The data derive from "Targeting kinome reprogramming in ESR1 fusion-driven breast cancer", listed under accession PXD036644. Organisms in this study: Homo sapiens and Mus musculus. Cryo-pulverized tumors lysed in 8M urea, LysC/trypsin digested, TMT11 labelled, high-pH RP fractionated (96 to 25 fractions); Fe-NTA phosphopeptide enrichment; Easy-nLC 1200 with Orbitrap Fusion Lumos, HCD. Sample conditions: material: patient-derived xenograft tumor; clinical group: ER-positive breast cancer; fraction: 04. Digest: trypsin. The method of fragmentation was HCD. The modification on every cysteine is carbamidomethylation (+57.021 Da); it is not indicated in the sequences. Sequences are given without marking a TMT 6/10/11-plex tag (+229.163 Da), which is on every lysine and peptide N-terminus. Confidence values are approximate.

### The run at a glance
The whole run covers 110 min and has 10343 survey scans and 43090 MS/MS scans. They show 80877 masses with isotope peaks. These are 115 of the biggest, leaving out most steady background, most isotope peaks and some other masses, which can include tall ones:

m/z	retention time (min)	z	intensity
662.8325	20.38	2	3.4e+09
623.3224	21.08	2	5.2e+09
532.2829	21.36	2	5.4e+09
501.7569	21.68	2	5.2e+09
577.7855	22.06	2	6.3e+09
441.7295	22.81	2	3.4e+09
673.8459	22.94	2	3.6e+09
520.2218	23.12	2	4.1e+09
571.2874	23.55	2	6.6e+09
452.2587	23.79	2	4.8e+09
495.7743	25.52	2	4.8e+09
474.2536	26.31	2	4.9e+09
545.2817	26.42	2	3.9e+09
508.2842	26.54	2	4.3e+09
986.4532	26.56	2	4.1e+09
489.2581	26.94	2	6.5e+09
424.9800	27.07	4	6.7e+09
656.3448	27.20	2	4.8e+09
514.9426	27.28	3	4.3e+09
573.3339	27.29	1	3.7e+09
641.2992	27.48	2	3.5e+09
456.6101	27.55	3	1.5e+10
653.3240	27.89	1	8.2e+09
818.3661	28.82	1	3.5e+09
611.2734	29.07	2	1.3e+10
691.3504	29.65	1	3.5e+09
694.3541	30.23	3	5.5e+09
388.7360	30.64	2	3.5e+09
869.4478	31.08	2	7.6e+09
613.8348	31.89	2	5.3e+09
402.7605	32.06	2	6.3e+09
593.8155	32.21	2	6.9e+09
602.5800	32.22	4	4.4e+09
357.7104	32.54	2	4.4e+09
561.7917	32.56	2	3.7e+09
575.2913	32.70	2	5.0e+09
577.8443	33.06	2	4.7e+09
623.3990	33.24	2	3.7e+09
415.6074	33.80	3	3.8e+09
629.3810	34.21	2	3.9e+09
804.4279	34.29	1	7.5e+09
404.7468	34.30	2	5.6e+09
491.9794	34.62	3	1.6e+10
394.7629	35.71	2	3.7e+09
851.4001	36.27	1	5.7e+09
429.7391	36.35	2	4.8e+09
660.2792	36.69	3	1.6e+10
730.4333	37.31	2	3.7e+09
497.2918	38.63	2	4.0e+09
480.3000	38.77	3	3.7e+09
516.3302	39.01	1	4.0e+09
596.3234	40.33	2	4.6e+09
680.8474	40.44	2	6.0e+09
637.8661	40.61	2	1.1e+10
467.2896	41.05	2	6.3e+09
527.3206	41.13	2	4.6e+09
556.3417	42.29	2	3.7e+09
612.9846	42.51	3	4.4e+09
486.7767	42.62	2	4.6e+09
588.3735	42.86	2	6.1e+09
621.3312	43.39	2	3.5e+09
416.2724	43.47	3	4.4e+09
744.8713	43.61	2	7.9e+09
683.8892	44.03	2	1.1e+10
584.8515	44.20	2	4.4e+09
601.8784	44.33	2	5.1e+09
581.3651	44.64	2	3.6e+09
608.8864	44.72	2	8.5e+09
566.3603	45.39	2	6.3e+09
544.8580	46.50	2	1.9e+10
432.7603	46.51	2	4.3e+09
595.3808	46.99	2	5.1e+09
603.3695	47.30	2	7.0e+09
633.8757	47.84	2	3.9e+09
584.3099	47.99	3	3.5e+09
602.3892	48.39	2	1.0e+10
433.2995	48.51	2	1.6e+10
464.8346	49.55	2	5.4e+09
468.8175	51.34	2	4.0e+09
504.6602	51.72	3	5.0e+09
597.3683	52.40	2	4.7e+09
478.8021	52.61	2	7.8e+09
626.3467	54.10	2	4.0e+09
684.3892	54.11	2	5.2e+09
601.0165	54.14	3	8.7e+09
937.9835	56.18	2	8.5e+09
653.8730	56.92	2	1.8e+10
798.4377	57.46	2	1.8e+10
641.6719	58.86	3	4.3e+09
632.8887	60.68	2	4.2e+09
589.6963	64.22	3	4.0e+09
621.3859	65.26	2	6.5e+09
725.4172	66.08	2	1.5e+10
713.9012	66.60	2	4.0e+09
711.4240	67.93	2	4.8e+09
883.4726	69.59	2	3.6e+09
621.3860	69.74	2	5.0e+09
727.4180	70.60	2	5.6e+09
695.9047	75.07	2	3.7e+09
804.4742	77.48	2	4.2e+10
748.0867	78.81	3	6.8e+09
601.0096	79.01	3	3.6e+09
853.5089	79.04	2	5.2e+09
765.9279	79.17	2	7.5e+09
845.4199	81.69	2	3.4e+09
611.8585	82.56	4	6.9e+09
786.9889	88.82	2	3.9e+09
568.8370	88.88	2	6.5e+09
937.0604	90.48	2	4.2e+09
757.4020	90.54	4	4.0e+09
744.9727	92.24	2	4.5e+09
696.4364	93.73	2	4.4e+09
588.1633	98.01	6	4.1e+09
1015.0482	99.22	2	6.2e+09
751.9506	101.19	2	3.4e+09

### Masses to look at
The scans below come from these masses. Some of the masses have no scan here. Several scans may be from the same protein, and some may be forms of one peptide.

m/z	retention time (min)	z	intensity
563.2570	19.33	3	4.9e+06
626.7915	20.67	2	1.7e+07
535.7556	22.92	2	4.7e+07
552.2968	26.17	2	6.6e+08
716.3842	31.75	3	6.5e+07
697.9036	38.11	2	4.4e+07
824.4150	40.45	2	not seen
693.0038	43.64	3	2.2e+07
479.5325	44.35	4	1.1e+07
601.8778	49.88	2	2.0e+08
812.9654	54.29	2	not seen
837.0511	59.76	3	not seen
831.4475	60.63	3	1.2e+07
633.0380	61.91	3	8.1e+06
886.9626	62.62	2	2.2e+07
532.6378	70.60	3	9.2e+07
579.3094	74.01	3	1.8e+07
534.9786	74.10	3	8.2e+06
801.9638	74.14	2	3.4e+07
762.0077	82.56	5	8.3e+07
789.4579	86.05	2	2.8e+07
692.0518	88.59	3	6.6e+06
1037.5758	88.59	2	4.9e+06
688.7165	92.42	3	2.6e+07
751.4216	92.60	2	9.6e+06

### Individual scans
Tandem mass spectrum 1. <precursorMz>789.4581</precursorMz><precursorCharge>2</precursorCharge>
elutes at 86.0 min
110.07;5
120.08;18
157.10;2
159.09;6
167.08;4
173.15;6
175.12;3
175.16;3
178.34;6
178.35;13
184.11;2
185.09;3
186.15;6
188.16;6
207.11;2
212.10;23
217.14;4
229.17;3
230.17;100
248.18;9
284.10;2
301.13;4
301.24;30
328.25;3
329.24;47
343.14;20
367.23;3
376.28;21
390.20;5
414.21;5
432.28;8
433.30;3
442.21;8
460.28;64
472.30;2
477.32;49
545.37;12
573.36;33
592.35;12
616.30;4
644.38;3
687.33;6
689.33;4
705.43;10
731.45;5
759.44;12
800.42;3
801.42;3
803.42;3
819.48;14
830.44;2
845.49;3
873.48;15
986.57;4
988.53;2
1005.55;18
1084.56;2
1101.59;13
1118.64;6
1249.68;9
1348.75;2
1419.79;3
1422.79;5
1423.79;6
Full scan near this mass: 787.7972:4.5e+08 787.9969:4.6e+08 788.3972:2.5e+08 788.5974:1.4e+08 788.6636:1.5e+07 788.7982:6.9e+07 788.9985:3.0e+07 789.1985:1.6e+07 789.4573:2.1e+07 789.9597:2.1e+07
Candidate sequences:
  VMIWNLDTK - 99%
Protein: Coronin-2A (CORO2A, Q92828, Homo sapiens)
Annotated peaks:
376.28  y1 +K
477.32  y2 +T
592.35  y3 +D
705.43  y4 +L
819.48  y5 +N
1005.55  y6 +W
1118.64  y7 +I
1249.68  y8 +M
329.24  b1 +V
460.28  b2 +M
573.36  b3 +I
759.44  b4 +W
873.48  b5 +N
986.57  b6 +L
1101.59  b7 +D
988.53  y6-NH3
1084.56  b7-NH3
301.24  a1
432.28  a2
545.37  a3
731.45  a4
845.49  a5
301.13  internal WN
414.21  internal IWN
159.09  imm. W
230.17  cleaved tag

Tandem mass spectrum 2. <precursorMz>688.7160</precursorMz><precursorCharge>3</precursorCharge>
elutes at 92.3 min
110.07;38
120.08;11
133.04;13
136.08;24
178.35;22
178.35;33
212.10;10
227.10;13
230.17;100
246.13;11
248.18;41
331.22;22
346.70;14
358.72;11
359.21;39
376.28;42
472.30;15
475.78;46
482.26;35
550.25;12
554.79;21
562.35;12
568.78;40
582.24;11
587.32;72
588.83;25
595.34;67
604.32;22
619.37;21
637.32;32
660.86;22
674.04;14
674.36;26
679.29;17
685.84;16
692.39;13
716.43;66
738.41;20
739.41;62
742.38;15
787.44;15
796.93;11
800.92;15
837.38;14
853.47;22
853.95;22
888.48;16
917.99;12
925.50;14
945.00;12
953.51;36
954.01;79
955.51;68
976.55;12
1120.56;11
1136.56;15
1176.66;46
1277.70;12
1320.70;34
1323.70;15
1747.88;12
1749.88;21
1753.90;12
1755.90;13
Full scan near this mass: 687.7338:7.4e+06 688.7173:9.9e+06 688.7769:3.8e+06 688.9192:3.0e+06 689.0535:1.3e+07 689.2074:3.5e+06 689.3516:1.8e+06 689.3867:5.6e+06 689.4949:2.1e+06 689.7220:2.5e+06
Candidate sequences:
  ELDSITPEVLPGWK with a sodium ion in place of a proton (+21.982 Da) (unlocalised) - 90%
Protein: MICOS complex subunit MIC60 (IMMT, Q16891, Homo sapiens)
Annotated peaks:
376.28  y1 +K
562.35  y2 +W
619.37  y3 +G
716.43  y4 +P
358.72  y4++
1176.66  y8
588.83  y8++
1277.70  y9 +T
739.41  y11++ +SI
796.93  y12++ +D
853.47  y13++ +L
359.21  b1 +E
472.30  b2 +L
587.32  b3 +D
674.36  b4 +S
787.44  b5 +I
888.48  b6 +T
1136.56  b8 +PE(+21.98)
331.22  a1
230.17  cleaved tag

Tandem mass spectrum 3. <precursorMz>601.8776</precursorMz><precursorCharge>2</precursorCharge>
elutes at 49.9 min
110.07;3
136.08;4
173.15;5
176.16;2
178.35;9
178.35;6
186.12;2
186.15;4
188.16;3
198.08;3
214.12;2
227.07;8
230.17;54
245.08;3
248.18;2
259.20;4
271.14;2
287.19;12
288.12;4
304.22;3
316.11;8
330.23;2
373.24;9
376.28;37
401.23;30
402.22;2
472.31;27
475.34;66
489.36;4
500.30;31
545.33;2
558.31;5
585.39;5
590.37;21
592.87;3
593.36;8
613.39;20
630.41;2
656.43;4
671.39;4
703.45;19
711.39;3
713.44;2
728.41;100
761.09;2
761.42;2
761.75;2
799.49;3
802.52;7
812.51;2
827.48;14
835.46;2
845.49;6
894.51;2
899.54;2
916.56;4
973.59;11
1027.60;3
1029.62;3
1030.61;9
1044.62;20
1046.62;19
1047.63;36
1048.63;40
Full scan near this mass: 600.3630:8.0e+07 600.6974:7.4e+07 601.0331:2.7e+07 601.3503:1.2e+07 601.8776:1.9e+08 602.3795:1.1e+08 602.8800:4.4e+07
Candidate sequences:
  GNVLDVK - 99%
Protein: Coronin-2A (CORO2A, Q92828, Homo sapiens)
Annotated peaks:
376.28  y1 +K
475.34  y2 +V
590.37  y3 +D
703.45  y4 +L
802.52  y5 +V
916.56  y6 +N
287.19  b1 +G
401.23  b2 +N
500.30  b3 +V
613.39  b4 +L
728.41  b5 +D
827.48  b6 +V
899.54  y6-NH3
711.39  b5-NH3
259.20  a1
373.24  a2
472.31  a3
585.39  a4
799.49  a6
592.87  p-H2O++
593.36  p-NH3++
186.12  internal NV-CO
214.12  internal NV
230.17  cleaved tag

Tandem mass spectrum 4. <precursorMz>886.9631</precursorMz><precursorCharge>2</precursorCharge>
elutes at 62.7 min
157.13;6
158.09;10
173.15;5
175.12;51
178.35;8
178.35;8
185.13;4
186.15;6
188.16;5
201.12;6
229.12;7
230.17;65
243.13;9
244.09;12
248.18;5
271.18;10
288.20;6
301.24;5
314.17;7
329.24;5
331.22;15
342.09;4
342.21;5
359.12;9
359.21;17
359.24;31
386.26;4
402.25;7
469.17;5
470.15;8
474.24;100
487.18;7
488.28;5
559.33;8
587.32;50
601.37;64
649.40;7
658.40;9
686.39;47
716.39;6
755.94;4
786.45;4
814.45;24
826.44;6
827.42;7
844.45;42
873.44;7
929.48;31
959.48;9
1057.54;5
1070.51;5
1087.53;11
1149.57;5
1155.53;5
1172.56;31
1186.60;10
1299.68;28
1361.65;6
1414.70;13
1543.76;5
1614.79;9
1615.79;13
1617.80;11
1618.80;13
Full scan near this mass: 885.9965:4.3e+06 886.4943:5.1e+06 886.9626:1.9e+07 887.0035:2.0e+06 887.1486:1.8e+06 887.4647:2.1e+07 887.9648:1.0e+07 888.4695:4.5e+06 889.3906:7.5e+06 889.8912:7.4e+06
Candidate sequences:
  EDLVQDQDLEAIR - 99%
Protein: Protein zer-1 homolog (ZER1, Q7Z7L7, Homo sapiens)
Annotated peaks:
175.12  y1 +R
288.20  y2 +I
359.24  y3 +A
488.28  y4 +E
601.37  y5 +L
716.39  y6 +D
844.45  y7 +Q
959.48  y8 +D
1087.53  y9 +Q
1186.60  y10 +V
1299.68  y11 +L
359.21  b1 +E
474.24  b2 +D
587.32  b3 +L
686.39  b4 +V
814.45  b5 +Q
929.48  b6 +D
1057.54  b7 +Q
1172.56  b8 +D
158.09  y1-NH3
271.18  y2-NH3
342.21  y3-NH3
826.44  y7-H2O
827.42  y7-NH3
1070.51  y9-NH3
1155.53  b8-NH3
331.22  a1
559.33  a3
658.40  a4
786.45  a5
157.13  internal AI-CO
185.13  internal AI
201.12  internal DL-CO
229.12  internal DL
243.13  internal LE
244.09  internal QD
314.17  internal LEA
359.12  internal DQD
487.18  internal QDQD
230.17  cleaved tag

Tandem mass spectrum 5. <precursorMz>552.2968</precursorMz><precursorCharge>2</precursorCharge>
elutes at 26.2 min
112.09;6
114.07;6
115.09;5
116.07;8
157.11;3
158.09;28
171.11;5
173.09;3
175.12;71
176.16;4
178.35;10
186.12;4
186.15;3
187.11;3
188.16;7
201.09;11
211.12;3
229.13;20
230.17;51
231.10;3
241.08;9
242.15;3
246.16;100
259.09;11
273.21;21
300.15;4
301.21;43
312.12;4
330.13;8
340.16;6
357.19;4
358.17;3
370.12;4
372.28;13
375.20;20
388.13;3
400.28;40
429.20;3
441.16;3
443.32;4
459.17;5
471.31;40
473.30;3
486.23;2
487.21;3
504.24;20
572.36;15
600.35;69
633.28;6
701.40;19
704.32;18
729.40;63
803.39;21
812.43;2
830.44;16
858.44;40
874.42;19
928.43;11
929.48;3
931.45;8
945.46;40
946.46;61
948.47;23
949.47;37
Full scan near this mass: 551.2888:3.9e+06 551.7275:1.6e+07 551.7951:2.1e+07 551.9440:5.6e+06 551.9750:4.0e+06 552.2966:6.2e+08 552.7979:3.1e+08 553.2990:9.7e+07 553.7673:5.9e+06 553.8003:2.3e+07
Candidate sequences:
  AVAEEEAR - 99%
Protein: MICOS complex subunit MIC60 (IMMT, Q16891, Homo sapiens)
Annotated peaks:
175.12  y1 +R
246.16  y2 +A
375.20  y3 +E
504.24  y4 +E
633.28  y5 +E
704.32  y6 +A
803.39  y7 +V
301.21  b1 +A
400.28  b2 +V
471.31  b3 +A
600.35  b4 +E
729.40  b5 +E
858.44  b6 +E
929.48  b7 +A
157.11  y1-H2O
158.09  y1-NH3
229.13  y2-NH3
357.19  y3-H2O
358.17  y3-NH3
486.23  y4-H2O
487.21  y4-NH3
273.21  a1
372.28  a2
443.32  a3
572.36  a4
701.40  a5
830.44  a6
171.11  internal VA
173.09  internal AE-CO
201.09  internal AE
231.10  internal EE-CO
241.08  internal EE-H2O
259.09  internal EE
300.15  internal VAE
312.12  internal AEE-H2O
330.13  internal AEE
370.12  internal EEE-H2O
388.13  internal EEE
429.20  internal VAEE
459.17  internal AEEE
112.09  imm. R-NH3
230.17  cleaved tag

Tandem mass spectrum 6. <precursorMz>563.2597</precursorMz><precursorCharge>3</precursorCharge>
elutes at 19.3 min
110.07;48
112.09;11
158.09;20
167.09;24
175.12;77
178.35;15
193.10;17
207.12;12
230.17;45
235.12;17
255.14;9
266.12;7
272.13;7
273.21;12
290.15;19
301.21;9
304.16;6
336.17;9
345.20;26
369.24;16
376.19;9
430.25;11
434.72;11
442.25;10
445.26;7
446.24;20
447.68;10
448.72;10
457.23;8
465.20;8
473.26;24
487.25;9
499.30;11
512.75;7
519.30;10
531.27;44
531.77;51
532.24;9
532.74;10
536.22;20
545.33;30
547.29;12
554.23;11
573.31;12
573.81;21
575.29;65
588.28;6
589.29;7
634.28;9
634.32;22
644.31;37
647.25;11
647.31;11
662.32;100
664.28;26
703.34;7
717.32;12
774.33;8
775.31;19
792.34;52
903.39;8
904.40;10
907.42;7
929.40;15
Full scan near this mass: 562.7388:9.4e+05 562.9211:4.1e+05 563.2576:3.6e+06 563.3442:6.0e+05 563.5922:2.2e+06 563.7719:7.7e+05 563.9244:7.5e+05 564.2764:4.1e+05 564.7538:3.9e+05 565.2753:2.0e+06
Candidate sequences:
  DTESPHQQCSNR - 99%
Protein: Ankyrin repeat and KH domain containing 1 (Ankhd1, E9PUR0, Mus musculus)
Annotated peaks:
175.12  y1 +R
376.19  y3 +SN
536.22  y4 +C
664.28  y5 +Q
792.34  y6 +Q
929.40  y7 +H
465.20  y7++
345.20  b1 +D
446.24  b2 +T
575.29  b3 +E
662.32  b4 +S
448.72  b6++ +PH
512.75  b7++ +Q
158.09  y1-NH3
272.13  y2-NH3
647.25  y5-NH3
774.33  y6-H2O
775.31  y6-NH3
644.31  b4-H2O
547.29  a3
634.32  a4
207.12  internal PH-CO
235.12  internal PH
266.12  internal HQ
110.07  imm. H
112.09  imm. R-NH3
230.17  cleaved tag

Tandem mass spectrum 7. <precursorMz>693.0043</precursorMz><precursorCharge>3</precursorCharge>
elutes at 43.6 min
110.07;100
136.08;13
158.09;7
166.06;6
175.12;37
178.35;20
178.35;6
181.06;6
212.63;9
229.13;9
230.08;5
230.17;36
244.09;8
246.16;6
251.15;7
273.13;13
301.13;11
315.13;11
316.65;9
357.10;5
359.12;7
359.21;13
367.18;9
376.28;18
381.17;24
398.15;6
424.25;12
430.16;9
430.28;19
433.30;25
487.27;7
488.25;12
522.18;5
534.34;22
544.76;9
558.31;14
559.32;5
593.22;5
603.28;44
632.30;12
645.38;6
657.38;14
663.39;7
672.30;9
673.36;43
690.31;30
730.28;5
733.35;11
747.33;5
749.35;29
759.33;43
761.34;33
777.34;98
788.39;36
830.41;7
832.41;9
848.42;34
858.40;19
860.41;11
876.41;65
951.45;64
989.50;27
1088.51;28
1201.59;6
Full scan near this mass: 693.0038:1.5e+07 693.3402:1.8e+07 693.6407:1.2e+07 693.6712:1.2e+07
Candidate sequences:
  EEDSSVIHYDNEAIAR - 99%
Protein: Chromodomain-helicase-DNA-binding protein 3 (CHD3, Q12873, Homo sapiens)
Annotated peaks:
175.12  y1 +R
246.16  y2 +A
430.28  y4 +AI
559.32  y5 +E
673.36  y6 +N
788.39  y7 +D
951.45  y8 +Y
1088.51  y9 +H
544.76  y9++
1201.59  y10 +I
359.21  b1 +E
488.25  b2 +E
603.28  b3 +D
690.31  b4 +S
777.34  b5 +S
876.41  b6 +V
989.50  b7 +I
158.09  y1-NH3
229.13  y2-NH3
672.30  b4-H2O
759.33  b5-H2O
858.40  b6-H2O
749.35  a5
848.42  a6
230.08  internal DN
244.09  internal NE
251.15  internal IH
273.13  internal HY-CO
301.13  internal HY
315.13  internal NEA
359.12  internal DNE
430.16  internal DNEA
522.18  internal YDNE
110.07  imm. H
136.08  imm. Y
230.17  cleaved tag

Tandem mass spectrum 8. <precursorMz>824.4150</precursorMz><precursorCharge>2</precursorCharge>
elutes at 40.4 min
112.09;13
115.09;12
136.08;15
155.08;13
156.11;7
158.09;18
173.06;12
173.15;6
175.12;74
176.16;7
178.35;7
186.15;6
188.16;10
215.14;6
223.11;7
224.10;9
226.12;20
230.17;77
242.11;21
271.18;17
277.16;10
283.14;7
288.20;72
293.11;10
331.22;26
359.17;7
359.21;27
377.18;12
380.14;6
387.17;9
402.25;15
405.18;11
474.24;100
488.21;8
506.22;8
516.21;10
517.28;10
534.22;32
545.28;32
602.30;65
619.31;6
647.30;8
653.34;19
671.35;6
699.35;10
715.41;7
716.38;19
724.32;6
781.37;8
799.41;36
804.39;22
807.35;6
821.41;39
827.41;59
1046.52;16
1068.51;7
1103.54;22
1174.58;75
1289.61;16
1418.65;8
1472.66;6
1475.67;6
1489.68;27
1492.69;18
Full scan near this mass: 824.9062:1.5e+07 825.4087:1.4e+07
Candidate sequences:
  EDAGPQPGSYEIR - 99%
Protein: Heme-binding protein 2 (HEBP2, Q9Y5Z4, Homo sapiens)
Annotated peaks:
175.12  y1 +R
288.20  y2 +I
821.41  y7
1046.52  y9 +PQ
1103.54  y10 +G
1174.58  y11 +A
1289.61  y12 +D
359.21  b1 +E
474.24  b2 +D
545.28  b3 +A
602.30  b4 +G
699.35  b5 +P
827.41  b6 +Q
1068.51  b9 +PGS
158.09  y1-NH3
271.18  y2-NH3
804.39  y7-NH3
331.22  a1
517.28  a3
671.35  a5
799.41  a6
155.08  internal GP
224.10  internal PGS-H2O
226.12  internal PQ
242.11  internal PGS
283.14  internal GPQ
293.11  internal YE
380.14  internal SYE
405.18  internal PGSY
534.22  internal PGSYE
647.30  internal PGSYEI
112.09  imm. R-NH3
136.08  imm. Y
230.17  cleaved tag

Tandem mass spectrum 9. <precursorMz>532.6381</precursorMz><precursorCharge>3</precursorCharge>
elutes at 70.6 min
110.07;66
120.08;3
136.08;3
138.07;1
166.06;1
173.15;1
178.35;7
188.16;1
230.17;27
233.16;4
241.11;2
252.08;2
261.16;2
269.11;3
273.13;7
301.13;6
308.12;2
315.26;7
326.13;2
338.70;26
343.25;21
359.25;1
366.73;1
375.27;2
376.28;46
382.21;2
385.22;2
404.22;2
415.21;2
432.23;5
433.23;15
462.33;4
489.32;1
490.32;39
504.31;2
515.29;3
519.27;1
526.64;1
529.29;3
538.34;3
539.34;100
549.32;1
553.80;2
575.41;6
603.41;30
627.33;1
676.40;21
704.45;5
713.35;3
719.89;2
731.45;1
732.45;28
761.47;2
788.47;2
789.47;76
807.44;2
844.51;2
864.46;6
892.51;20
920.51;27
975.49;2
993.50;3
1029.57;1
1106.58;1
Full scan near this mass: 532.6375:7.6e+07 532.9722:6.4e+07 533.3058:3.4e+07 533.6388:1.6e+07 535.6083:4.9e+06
Candidate sequences:
  LFLEGMHYK - 99%
Protein: Rab5 GDP/GTP exchange factor (RABGEF1, Q9UJ41, Homo sapiens)
Annotated peaks:
376.28  y1 +K
539.34  y2 +Y
676.40  y3 +H
338.70  y3++
807.44  y4 +M
404.22  y4++
864.46  y5 +G
993.50  y6 +E
1106.58  y7 +L
553.80  y7++
627.33  y8++ +F
343.25  b1 +L
490.32  b2 +F
603.41  b3 +L
732.45  b4 +E
789.47  b5 +G
920.51  b6 +M
529.29  b7++ +H
359.25  y1-NH3
975.49  y6-H2O
315.26  a1
462.33  a2
575.41  a3
704.45  a4
761.47  a5
892.51  a6
526.64  p-H2O+++
233.16  internal FL-CO
241.11  internal MH-CO
261.16  internal FL
269.11  internal MH
273.13  internal HY-CO
301.13  internal HY
326.13  internal GMH
110.07  imm. H
120.08  imm. F
136.08  imm. Y
230.17  cleaved tag

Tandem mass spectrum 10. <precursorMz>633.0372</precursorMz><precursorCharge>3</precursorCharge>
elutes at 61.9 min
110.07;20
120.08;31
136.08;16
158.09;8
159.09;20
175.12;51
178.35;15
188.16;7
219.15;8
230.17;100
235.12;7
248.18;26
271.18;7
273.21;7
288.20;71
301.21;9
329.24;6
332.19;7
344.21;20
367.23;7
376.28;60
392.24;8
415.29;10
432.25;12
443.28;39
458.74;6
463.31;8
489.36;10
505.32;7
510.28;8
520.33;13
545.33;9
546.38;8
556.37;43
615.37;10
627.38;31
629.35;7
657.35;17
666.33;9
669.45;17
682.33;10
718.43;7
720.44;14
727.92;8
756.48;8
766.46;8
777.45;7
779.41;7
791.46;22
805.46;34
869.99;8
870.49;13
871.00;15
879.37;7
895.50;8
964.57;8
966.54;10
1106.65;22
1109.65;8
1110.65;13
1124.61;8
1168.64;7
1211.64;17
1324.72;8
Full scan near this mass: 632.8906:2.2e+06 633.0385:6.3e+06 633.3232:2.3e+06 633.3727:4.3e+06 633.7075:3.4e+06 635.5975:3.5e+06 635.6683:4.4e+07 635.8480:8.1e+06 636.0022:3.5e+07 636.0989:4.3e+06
Candidate sequences:
  NVIISSAAERPLEIR - 50%
  NVILSSAAERPLEIR - 50%
Protein: Ribonuclease P protein subunit p30 (RPP30, P78346, Homo sapiens)
Annotated peaks (first sequence):
175.12  y1 +R
288.20  y2 +I
627.38  y5 +PLE
392.24  y6++ +R
727.92  y13++
777.45  y14++ +V
344.21  b1 +N
443.28  b2 +V
556.37  b3 +I
669.45  b4 +I
756.48  b5 +S
805.46  b13++
158.09  y1-NH3
271.18  y2-NH3
766.46  y6-NH3
895.50  y7-NH3
966.54  y8-NH3
1124.61  y10-NH3
1211.64  y11-NH3
1324.72  y12-NH3
415.29  a2
230.17  cleaved tag

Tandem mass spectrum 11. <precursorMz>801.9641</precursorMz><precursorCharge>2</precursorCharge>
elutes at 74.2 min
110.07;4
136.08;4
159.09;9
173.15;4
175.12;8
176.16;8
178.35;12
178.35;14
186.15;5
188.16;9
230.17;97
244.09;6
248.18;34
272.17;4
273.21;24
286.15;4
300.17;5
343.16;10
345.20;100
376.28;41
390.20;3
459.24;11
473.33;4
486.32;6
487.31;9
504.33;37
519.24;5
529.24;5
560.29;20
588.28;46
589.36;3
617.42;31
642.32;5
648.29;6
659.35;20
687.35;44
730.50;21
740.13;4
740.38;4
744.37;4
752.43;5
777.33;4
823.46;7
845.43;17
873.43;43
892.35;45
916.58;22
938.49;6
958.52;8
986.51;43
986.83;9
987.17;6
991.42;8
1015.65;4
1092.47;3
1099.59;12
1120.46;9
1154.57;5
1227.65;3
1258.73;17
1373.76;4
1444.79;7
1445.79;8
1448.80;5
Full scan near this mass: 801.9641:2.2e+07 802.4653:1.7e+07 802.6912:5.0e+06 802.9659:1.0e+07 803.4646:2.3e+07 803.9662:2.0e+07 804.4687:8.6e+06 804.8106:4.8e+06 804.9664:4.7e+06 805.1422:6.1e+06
Candidate sequences:
  N(+0.98)NEVWLIQK - 99%
Protein: Heme-binding protein 2 (HEBP2, Q9Y5Z4, Homo sapiens)
Annotated peaks:
376.28  y1 +K
504.33  y2 +Q
617.42  y3 +I
730.50  y4 +L
916.58  y5 +W
1015.65  y6 +V
1258.73  y8 +NE
345.20  b1 +N(+0.98)
459.24  b2 +N
588.28  b3 +E
687.35  b4 +V
873.43  b5 +W
986.51  b6 +L
1099.59  b7 +I
1227.65  b8 +Q
486.32  y2-H2O
487.31  y2-NH3
560.29  a3
659.35  a4
845.43  a5
958.52  a6
244.09  internal NE
272.17  internal WL-CO
286.15  internal VW
300.17  internal WL
343.16  internal NEV
529.24  internal NEVW
159.09  imm. W
230.17  cleaved tag

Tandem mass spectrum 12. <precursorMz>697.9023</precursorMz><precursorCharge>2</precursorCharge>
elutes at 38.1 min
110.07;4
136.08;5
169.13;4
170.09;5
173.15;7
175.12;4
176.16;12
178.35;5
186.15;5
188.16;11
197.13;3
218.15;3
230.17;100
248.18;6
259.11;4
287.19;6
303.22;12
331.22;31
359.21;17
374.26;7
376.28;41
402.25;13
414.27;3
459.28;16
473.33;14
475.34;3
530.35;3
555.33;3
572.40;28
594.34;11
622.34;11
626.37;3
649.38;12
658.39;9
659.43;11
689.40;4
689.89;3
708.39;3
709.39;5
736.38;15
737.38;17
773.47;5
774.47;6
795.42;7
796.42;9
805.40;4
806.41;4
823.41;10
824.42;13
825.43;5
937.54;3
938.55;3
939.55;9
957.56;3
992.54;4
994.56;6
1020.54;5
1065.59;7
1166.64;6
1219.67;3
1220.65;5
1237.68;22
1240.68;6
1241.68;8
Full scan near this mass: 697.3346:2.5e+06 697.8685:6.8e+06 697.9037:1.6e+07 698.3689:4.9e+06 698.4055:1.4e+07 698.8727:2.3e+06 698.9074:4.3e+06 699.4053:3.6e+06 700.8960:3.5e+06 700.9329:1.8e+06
Candidate sequences:
  TAGYNSPVK - 99%
Protein: Heme-binding protein 2 (HEBP2, Q9Y5Z4, Homo sapiens)
Annotated peaks:
376.28  y1 +K
475.34  y2 +V
572.40  y3 +P
659.43  y4 +S
773.47  y5 +N
331.22  b1 +T
402.25  b2 +A
459.28  b3 +G
622.34  b4 +Y
736.38  b5 +N
823.41  b6 +S
805.40  b6-H2O
303.22  a1
374.26  a2
594.34  a4
708.39  a5
795.42  a6
136.08  imm. Y
230.17  cleaved tag

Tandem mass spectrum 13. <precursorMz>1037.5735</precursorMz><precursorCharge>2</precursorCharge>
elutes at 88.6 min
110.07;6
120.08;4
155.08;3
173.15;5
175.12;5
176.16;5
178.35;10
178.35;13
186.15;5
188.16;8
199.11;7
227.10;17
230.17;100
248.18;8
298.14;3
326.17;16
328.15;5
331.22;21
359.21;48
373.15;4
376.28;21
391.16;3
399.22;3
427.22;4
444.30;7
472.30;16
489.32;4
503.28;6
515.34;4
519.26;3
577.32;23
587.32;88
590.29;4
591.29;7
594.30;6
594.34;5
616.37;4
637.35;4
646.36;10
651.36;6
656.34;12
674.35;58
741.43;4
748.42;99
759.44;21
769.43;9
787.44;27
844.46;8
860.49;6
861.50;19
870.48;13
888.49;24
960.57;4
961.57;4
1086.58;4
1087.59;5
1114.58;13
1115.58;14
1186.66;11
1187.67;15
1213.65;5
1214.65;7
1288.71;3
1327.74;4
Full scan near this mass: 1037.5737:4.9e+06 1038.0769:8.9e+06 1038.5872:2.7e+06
Relative to scan 2, this peptide measures about 10.01 Da heavier. The peaks in common include that scan's b1, b2, b3, b4, b5, b6 and y1. Moved by the same mass: scan 2's y8 to 1186.66.
Candidate sequences:
  ELDSITPEVLPGW(+31.99)K - 90%
Protein: MICOS complex subunit MIC60 (IMMT, Q16891, Homo sapiens)
Annotated peaks:
376.28  y1 +K
594.34  y2 +W(+31.99)
651.36  y3 +G
748.42  y4 +P
861.50  y5 +L
960.57  y6 +V
1186.66  y8 +PE
359.21  b1 +E
472.30  b2 +L
587.32  b3 +D
674.35  b4 +S
787.44  b5 +I
888.49  b6 +T
1114.58  b8 +PE
1213.65  b9 +V
577.32  y2-NH3
656.34  b4-H2O
769.43  b5-H2O
870.48  b6-H2O
331.22  a1
444.30  a2
646.36  a4
759.44  a5
860.49  a6
1086.58  a8
155.08  internal PG
199.11  internal TP
227.10  internal PE
326.17  internal PEV
328.15  internal TPE
373.15  internal PGW(+31.99)
399.22  internal SITP
427.22  internal TPEV
230.17  cleaved tag
961.57  y6 M+1
1087.59  a8 M+1
1115.58  b8 M+1
1187.67  y8 M+1

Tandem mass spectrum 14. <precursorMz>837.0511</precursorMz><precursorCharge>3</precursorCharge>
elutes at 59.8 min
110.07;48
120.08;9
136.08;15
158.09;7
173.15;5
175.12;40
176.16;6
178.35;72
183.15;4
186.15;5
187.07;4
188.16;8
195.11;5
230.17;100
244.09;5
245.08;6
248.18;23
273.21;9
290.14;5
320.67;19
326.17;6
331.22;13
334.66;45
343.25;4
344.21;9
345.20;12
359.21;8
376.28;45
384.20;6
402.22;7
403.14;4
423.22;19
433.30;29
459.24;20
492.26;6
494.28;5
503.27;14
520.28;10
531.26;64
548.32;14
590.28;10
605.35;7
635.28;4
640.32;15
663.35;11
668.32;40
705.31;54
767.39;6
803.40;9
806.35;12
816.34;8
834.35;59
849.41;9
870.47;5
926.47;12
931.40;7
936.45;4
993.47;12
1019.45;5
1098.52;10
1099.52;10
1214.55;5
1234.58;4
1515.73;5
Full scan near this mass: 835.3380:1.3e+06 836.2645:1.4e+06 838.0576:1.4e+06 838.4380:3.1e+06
Candidate sequences:
  NDMDEPPPLDYGSGEDDGK - 99%
Protein: Chromodomain-helicase-DNA-binding protein 3 (CHD3, Q12873, Homo sapiens)
Annotated peaks:
376.28  y1 +K
433.30  y2 +G
548.32  y3 +D
663.35  y4 +D
849.41  y6 +GE
936.45  y7 +S
993.47  y8 +G
344.21  b1 +N
459.24  b2 +D
590.28  b3 +M
705.31  b4 +D
834.35  b5 +E
931.40  b6 +P
816.34  b5-H2O
806.35  a5
326.17  internal PLD
423.22  internal PPLD
520.28  internal PPPLD
136.08  imm. Y
230.17  cleaved tag

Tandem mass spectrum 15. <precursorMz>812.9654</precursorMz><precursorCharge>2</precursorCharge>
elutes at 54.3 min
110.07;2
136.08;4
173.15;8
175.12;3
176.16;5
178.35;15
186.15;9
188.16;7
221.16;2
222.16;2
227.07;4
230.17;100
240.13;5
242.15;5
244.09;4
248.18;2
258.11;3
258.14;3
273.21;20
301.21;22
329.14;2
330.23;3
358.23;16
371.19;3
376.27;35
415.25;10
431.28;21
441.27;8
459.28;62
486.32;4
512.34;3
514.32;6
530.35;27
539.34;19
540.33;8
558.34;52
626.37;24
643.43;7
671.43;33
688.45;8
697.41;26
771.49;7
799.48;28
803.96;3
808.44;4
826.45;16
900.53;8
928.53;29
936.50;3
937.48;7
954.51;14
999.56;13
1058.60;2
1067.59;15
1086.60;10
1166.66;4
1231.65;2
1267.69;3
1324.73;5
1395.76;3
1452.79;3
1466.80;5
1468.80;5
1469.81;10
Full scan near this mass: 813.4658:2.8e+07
Candidate sequences:
  AGTVLQEASYK - 99%
Protein: Coronin-2A (CORO2A, Q92828, Homo sapiens)
Annotated peaks:
376.27  y1 +K
539.34  y2 +Y
626.37  y3 +S
697.41  y4 +A
826.45  y5 +E
954.51  y6 +Q
1067.59  y7 +L
1166.66  y8 +V
1324.73  y10 +GT
301.21  b1 +A
358.23  b2 +G
459.28  b3 +T
558.34  b4 +V
671.43  b5 +L
799.48  b6 +Q
928.53  b7 +E
999.56  b8 +A
1086.60  b9 +S
808.44  y5-H2O
936.50  y6-H2O
937.48  y6-NH3
441.27  b3-H2O
540.33  b4-H2O
1231.65  b10-H2O
273.21  a1
330.23  a2
431.28  a3
530.35  a4
643.43  a5
771.49  a6
900.53  a7
1058.60  a9
803.96  p-H2O++
240.13  internal GTV-H2O
242.15  internal LQ
258.11  internal QE
258.14  internal GTV
329.14  internal QEA
371.19  internal LQE
136.08  imm. Y
230.17  cleaved tag

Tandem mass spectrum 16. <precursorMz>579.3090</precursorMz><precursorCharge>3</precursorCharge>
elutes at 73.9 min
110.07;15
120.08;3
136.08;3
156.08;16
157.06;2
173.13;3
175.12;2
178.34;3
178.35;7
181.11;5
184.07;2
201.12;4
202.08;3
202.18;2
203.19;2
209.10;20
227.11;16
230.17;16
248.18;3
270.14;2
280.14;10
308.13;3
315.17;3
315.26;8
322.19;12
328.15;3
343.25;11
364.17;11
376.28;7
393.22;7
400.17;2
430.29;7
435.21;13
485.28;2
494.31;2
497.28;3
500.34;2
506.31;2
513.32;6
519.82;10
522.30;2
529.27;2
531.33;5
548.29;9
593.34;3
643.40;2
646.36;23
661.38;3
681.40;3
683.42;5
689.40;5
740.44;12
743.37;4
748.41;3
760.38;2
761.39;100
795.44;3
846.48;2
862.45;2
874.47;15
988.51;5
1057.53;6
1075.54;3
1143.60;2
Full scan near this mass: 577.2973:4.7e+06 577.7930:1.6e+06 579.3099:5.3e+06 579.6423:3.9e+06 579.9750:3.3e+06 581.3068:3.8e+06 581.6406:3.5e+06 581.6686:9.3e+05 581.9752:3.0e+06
Candidate sequences:
  LSTDDLNSLIAHAH - 99%
Protein: MICOS complex subunit MIC60 (IMMT, Q16891, Homo sapiens)
Annotated peaks:
156.08  y1 +H
227.11  y2 +A
364.17  y3 +H
435.21  y4 +A
548.29  y5 +I
661.38  y6 +L
748.41  y7 +S
862.45  y8 +N
343.25  b1 +L
430.29  b2 +S
531.33  b3 +T
646.36  b4 +D
761.39  b5 +D
874.47  b6 +L
988.51  b7 +N
1075.54  b8 +S
209.10  y2-H2O
513.32  b3-H2O
743.37  b5-H2O
1057.53  b8-H2O
315.26  a1
846.48  a6
173.13  internal SL-CO
184.07  internal NS-H2O
201.12  internal SL
202.08  internal NS
280.14  internal AHA
315.17  internal LNS
322.19  internal IAH
393.22  internal IAHA
110.07  imm. H
230.17  cleaved tag

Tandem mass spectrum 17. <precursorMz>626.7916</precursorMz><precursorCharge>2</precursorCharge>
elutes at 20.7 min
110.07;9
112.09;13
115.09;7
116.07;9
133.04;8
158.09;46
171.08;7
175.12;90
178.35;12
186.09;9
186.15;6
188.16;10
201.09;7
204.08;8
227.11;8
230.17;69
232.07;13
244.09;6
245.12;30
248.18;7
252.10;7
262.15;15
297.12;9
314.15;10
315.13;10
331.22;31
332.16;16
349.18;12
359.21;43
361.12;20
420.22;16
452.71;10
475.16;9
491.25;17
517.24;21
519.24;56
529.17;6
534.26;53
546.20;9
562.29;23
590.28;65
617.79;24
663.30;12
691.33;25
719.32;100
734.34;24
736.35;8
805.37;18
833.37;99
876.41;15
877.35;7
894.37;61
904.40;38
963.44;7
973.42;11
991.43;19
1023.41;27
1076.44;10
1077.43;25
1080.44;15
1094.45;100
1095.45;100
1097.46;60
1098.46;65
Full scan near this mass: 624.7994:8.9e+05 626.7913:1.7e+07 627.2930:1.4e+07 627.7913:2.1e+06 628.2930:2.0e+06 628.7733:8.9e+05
Candidate sequences:
  ECAENASSR - 99%
Protein: E3 ubiquitin-protein ligase RNFT1 (RNFT1, Q5M7Z0, Homo sapiens)
Annotated peaks:
175.12  y1 +R
262.15  y2 +S
349.18  y3 +S
420.22  y4 +A
534.26  y5 +N
663.30  y6 +E
332.16  y6++
734.34  y7 +A
894.37  y8 +C
359.21  b1 +E
519.24  b2 +C
590.28  b3 +A
719.32  b4 +E
833.37  b5 +N
904.40  b6 +A
991.43  b7 +S
158.09  y1-NH3
245.12  y2-NH3
517.24  y5-NH3
877.35  y8-NH3
973.42  b7-H2O
331.22  a1
491.25  a2
562.29  a3
691.33  a4
805.37  a5
876.41  a6
963.44  a7
617.79  p-H2O++
186.09  internal NA
201.09  internal AE
204.08  internal CA-CO
232.07  internal CA
244.09  internal EN
297.12  internal AEN-H2O
315.13  internal AEN
361.12  internal CAE
475.16  internal CAEN
112.09  imm. R-NH3
133.04  imm. C(cam)
230.17  cleaved tag

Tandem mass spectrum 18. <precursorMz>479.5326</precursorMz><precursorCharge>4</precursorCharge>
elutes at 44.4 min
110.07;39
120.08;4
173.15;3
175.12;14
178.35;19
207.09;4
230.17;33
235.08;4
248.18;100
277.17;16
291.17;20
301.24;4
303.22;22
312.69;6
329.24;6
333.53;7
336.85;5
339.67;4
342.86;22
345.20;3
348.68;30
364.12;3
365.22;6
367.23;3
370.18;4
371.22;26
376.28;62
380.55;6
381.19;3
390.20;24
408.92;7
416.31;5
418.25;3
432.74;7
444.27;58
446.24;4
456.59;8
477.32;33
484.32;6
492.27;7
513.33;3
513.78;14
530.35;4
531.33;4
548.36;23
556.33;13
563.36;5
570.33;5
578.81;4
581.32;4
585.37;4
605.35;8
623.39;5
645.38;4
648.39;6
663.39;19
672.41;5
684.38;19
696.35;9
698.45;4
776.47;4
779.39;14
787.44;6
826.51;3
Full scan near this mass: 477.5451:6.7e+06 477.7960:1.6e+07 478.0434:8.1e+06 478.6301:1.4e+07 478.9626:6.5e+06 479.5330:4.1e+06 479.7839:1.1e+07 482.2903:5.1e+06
Candidate sequences: no peptide assigned

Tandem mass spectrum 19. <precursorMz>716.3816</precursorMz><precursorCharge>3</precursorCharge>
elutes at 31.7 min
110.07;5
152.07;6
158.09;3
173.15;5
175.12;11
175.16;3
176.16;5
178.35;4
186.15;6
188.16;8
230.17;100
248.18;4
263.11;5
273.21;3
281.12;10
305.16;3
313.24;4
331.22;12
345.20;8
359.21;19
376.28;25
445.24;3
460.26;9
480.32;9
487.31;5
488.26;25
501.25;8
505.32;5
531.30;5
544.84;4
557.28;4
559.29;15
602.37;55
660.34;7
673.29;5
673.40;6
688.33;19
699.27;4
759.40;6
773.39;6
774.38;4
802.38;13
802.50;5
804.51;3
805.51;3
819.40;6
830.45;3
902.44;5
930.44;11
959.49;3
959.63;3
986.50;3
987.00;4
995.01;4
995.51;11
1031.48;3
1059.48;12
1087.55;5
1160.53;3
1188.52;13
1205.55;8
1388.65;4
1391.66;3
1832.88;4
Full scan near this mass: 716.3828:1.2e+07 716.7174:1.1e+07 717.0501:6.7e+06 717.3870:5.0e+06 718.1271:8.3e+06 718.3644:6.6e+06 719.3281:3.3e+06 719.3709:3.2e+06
Candidate sequences:
  EEAENQEEKPEK - 99%
Protein: Chromodomain-helicase-DNA-binding protein 3 (CHD3, Q12873, Homo sapiens)
Annotated peaks:
376.28  y1 +K
505.32  y2 +E
602.37  y3 +P
959.63  y4 +K
480.32  y4++
544.84  y5++ +E
830.45  y10++
359.21  b1 +E
488.26  b2 +E
559.29  b3 +A
688.33  b4 +E
802.38  b5 +N
930.44  b6 +Q
1059.48  b7 +E
1188.52  b8 +E
773.39  b9++ +K
487.31  y2-H2O
331.22  a1
460.26  a2
531.30  a3
660.34  a4
774.38  a5
902.44  a6
1031.48  a7
1160.53  a8
230.17  cleaved tag

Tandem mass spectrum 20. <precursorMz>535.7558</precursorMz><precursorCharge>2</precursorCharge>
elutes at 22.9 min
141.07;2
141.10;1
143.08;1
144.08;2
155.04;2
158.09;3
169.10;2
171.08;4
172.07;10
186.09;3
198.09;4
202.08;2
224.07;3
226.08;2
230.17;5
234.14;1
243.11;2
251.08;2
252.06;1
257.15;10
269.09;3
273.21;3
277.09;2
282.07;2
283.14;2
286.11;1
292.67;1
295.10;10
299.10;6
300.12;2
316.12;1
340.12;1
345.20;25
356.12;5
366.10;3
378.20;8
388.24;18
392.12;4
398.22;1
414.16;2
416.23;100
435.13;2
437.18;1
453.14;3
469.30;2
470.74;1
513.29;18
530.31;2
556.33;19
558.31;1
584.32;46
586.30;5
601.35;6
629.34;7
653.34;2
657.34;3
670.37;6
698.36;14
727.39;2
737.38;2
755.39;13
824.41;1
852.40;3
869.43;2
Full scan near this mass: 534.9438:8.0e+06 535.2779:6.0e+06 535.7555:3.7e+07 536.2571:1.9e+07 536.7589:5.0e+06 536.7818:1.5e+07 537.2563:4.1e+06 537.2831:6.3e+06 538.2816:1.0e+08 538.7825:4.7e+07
Candidate sequences: unassigned

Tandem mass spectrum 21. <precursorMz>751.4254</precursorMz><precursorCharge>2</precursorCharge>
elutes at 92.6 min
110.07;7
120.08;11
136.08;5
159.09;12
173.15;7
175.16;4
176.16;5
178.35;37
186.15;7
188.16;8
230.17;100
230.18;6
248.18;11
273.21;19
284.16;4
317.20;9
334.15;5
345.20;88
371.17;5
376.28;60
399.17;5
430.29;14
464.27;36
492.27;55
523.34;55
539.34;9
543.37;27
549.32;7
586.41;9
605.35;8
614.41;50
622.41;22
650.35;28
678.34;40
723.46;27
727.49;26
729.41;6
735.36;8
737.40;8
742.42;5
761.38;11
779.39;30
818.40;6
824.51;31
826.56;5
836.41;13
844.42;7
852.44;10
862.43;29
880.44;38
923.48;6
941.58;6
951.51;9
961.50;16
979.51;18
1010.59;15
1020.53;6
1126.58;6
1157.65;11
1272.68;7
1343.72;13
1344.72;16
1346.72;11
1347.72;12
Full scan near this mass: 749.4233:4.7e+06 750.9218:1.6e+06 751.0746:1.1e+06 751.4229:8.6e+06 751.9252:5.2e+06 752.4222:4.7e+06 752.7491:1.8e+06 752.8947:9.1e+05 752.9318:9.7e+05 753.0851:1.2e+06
Candidate sequences:
  DFWTTVFK - 99%
Protein: Trafficking protein particle complex subunit 6B (TRAPPC6B, Q86SZ2, Homo sapiens)
Annotated peaks:
376.28  y1 +K
523.34  y2 +F
622.41  y3 +V
723.46  y4 +T
824.51  y5 +T
1010.59  y6 +W
1157.65  y7 +F
345.20  b1 +D
492.27  b2 +F
678.34  b3 +W
779.39  b4 +T
880.44  b5 +T
979.51  b6 +V
1126.58  b7 +F
761.38  b4-H2O
862.43  b5-H2O
961.50  b6-H2O
317.20  a1
464.27  a2
650.35  a3
852.44  a5
951.51  a6
742.42  p-H2O++
334.15  internal FW
120.08  imm. F
159.09  imm. W
230.17  cleaved tag

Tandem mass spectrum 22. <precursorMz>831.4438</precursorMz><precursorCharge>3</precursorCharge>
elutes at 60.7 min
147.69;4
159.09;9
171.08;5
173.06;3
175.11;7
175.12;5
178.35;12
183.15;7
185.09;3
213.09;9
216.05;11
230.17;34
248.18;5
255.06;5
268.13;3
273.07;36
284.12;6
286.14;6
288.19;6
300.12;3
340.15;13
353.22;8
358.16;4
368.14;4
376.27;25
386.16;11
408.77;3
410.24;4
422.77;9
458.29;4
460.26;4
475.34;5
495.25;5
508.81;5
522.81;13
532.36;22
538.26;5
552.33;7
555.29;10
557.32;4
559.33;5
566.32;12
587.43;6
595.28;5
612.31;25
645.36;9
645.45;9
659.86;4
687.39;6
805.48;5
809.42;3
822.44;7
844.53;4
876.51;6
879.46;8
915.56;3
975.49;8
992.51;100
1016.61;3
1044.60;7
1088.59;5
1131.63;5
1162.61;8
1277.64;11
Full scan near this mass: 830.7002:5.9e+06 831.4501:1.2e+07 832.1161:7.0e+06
Candidate sequences:
  KQEAESWSPDACLGVK - 90%
Protein: Rab5 GDP/GTP exchange factor (RABGEF1, Q9UJ41, Homo sapiens)
Annotated peaks:
376.27  y1 +K
475.34  y2 +V
532.36  y3 +G
645.45  y4 +L
805.48  y5 +C
876.51  y6 +A
1088.59  y8 +PD
587.43  b1 +K
844.53  b3 +QE
422.77  b3++
915.56  b4 +A
458.29  b4++
1044.60  b5 +E
522.81  b5++
1131.63  b6 +S
566.32  b6++
557.32  b6-H2O++
1016.61  a5
284.12  internal PDA
300.12  internal SPD
159.09  imm. W
230.17  cleaved tag

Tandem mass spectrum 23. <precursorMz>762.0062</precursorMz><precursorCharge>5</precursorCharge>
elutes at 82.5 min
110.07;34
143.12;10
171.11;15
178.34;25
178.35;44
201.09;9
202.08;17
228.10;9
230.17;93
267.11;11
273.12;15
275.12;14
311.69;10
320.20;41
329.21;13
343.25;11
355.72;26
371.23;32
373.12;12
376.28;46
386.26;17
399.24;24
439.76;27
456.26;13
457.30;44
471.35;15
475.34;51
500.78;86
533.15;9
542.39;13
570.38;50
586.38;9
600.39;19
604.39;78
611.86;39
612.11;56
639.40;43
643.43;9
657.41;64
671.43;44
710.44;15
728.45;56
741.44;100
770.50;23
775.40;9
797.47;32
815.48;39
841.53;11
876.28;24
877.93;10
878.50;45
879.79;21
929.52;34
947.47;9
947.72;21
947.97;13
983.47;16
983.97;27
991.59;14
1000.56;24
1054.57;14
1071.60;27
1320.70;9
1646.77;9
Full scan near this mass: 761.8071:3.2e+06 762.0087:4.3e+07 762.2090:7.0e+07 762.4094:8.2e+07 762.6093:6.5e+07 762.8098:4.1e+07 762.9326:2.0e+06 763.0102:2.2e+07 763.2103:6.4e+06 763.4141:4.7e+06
Candidate sequences:
  LNLSASNAAVAELKPDCCIDDVIHHEVK - 99%
Protein: Trafficking protein particle complex subunit 13 (TRAPPC13, A5PLN9, Homo sapiens)
Annotated peaks:
376.28  y1 +K
475.34  y2 +V
604.39  y3 +E
741.44  y4 +H
371.23  y4++
878.50  y5 +H
439.76  y5++
991.59  y6 +I
1320.70  y9 +DDV
983.47  y14++
343.25  b1 +L
457.30  b2 +N
570.38  b3 +L
657.41  b4 +S
728.45  b5 +A
815.48  b6 +S
929.52  b7 +N
1000.56  b8 +A
1071.60  b9 +A
586.38  y3-H2O
639.40  b4-H2O
710.44  b5-H2O
797.47  b6-H2O
1054.57  b9-NH3
542.39  a3
143.12  internal AV-CO
171.11  internal AV
201.09  internal AE
202.08  internal SN
267.11  internal HE
273.12  internal ASN
275.12  internal HH
373.12  internal PDC
471.35  internal LK
533.15  internal PDCC
600.39  internal ELK
671.43  internal AELK
110.07  imm. H
230.17  cleaved tag
983.97  y14++ M+1

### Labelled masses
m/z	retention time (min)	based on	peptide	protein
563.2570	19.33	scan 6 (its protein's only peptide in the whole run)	DTESPHQQCSNR	Ankhd1 (rests on one peptide)
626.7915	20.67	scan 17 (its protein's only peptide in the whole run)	ECAENASSR	RNFT1 (rests on one peptide)
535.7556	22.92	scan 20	unassigned	-
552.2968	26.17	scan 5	AVAEEEAR	IMMT
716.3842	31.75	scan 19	EEAENQEEKPEK	CHD3
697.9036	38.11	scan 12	TAGYNSPVK	HEBP2
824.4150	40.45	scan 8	EDAGPQPGSYEIR	HEBP2
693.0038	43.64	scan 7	EEDSSVIHYDNEAIAR	CHD3
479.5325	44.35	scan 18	unassigned	-
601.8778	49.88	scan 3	GNVLDVK	CORO2A
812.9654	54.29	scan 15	AGTVLQEASYK	CORO2A
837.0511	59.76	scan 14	NDMDEPPPLDYGSGEDDGK	CHD3
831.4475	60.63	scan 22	KQEAESWSPDACLGVK	RABGEF1
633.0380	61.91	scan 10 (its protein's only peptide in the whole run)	NVIISSAAERPLEIR (I or L uncertain)	RPP30 (rests on one peptide)
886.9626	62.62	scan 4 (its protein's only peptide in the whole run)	EDLVQDQDLEAIR	ZER1 (rests on one peptide)
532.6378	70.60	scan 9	LFLEGMHYK	RABGEF1
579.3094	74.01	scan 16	LSTDDLNSLIAHAH	IMMT
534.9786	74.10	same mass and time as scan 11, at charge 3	N(+0.98)NEVWLIQK	HEBP2
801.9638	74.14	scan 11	N(+0.98)NEVWLIQK	HEBP2
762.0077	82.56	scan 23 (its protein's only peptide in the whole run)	LNLSASNAAVAELKPDCCIDDVIHHEVK	TRAPPC13 (rests on one peptide)
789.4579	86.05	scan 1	VMIWNLDTK	CORO2A
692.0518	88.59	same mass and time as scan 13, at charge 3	ELDSITPEVLPGW(+31.99)K	IMMT
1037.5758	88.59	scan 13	ELDSITPEVLPGW(+31.99)K	IMMT
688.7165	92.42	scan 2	ELDSITPEVLPGWK, carrying a sodium ion in place of a proton (+21.982 Da) at an undetermined site	IMMT
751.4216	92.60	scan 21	DFWTTVFK	TRAPPC6B

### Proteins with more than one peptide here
- Scans 1, 3 and 15: 3 peptides of Coronin-2A (CORO2A, Q92828, Homo sapiens). These scans cover residues 83-89, 157-165 and 211-221 of its 525 residues.
- Scans 2, 5, 13 and 16: 3 peptides of MICOS complex subunit MIC60 (IMMT, Q16891, Homo sapiens). These scans cover residues 372-385, 396-409 and 557-564 of its 758 residues.
- Scans 7, 14 and 19: 3 peptides of Chromodomain-helicase-DNA-binding protein 3 (CHD3, Q12873, Homo sapiens). These scans cover residues 585-603, 1247-1262 and 1574-1585 of its 2000 residues.
- Scans 8, 11 and 12: 3 peptides of Heme-binding protein 2 (HEBP2, Q9Y5Z4, Homo sapiens). These scans cover residues 29-41, 176-184 and 189-197 of its 205 residues.
- Scans 9 and 22: 2 peptides of Rab5 GDP/GTP exchange factor (RABGEF1, Q9UJ41, Homo sapiens). These scans cover residues 162-170 and 393-408 of its 491 residues.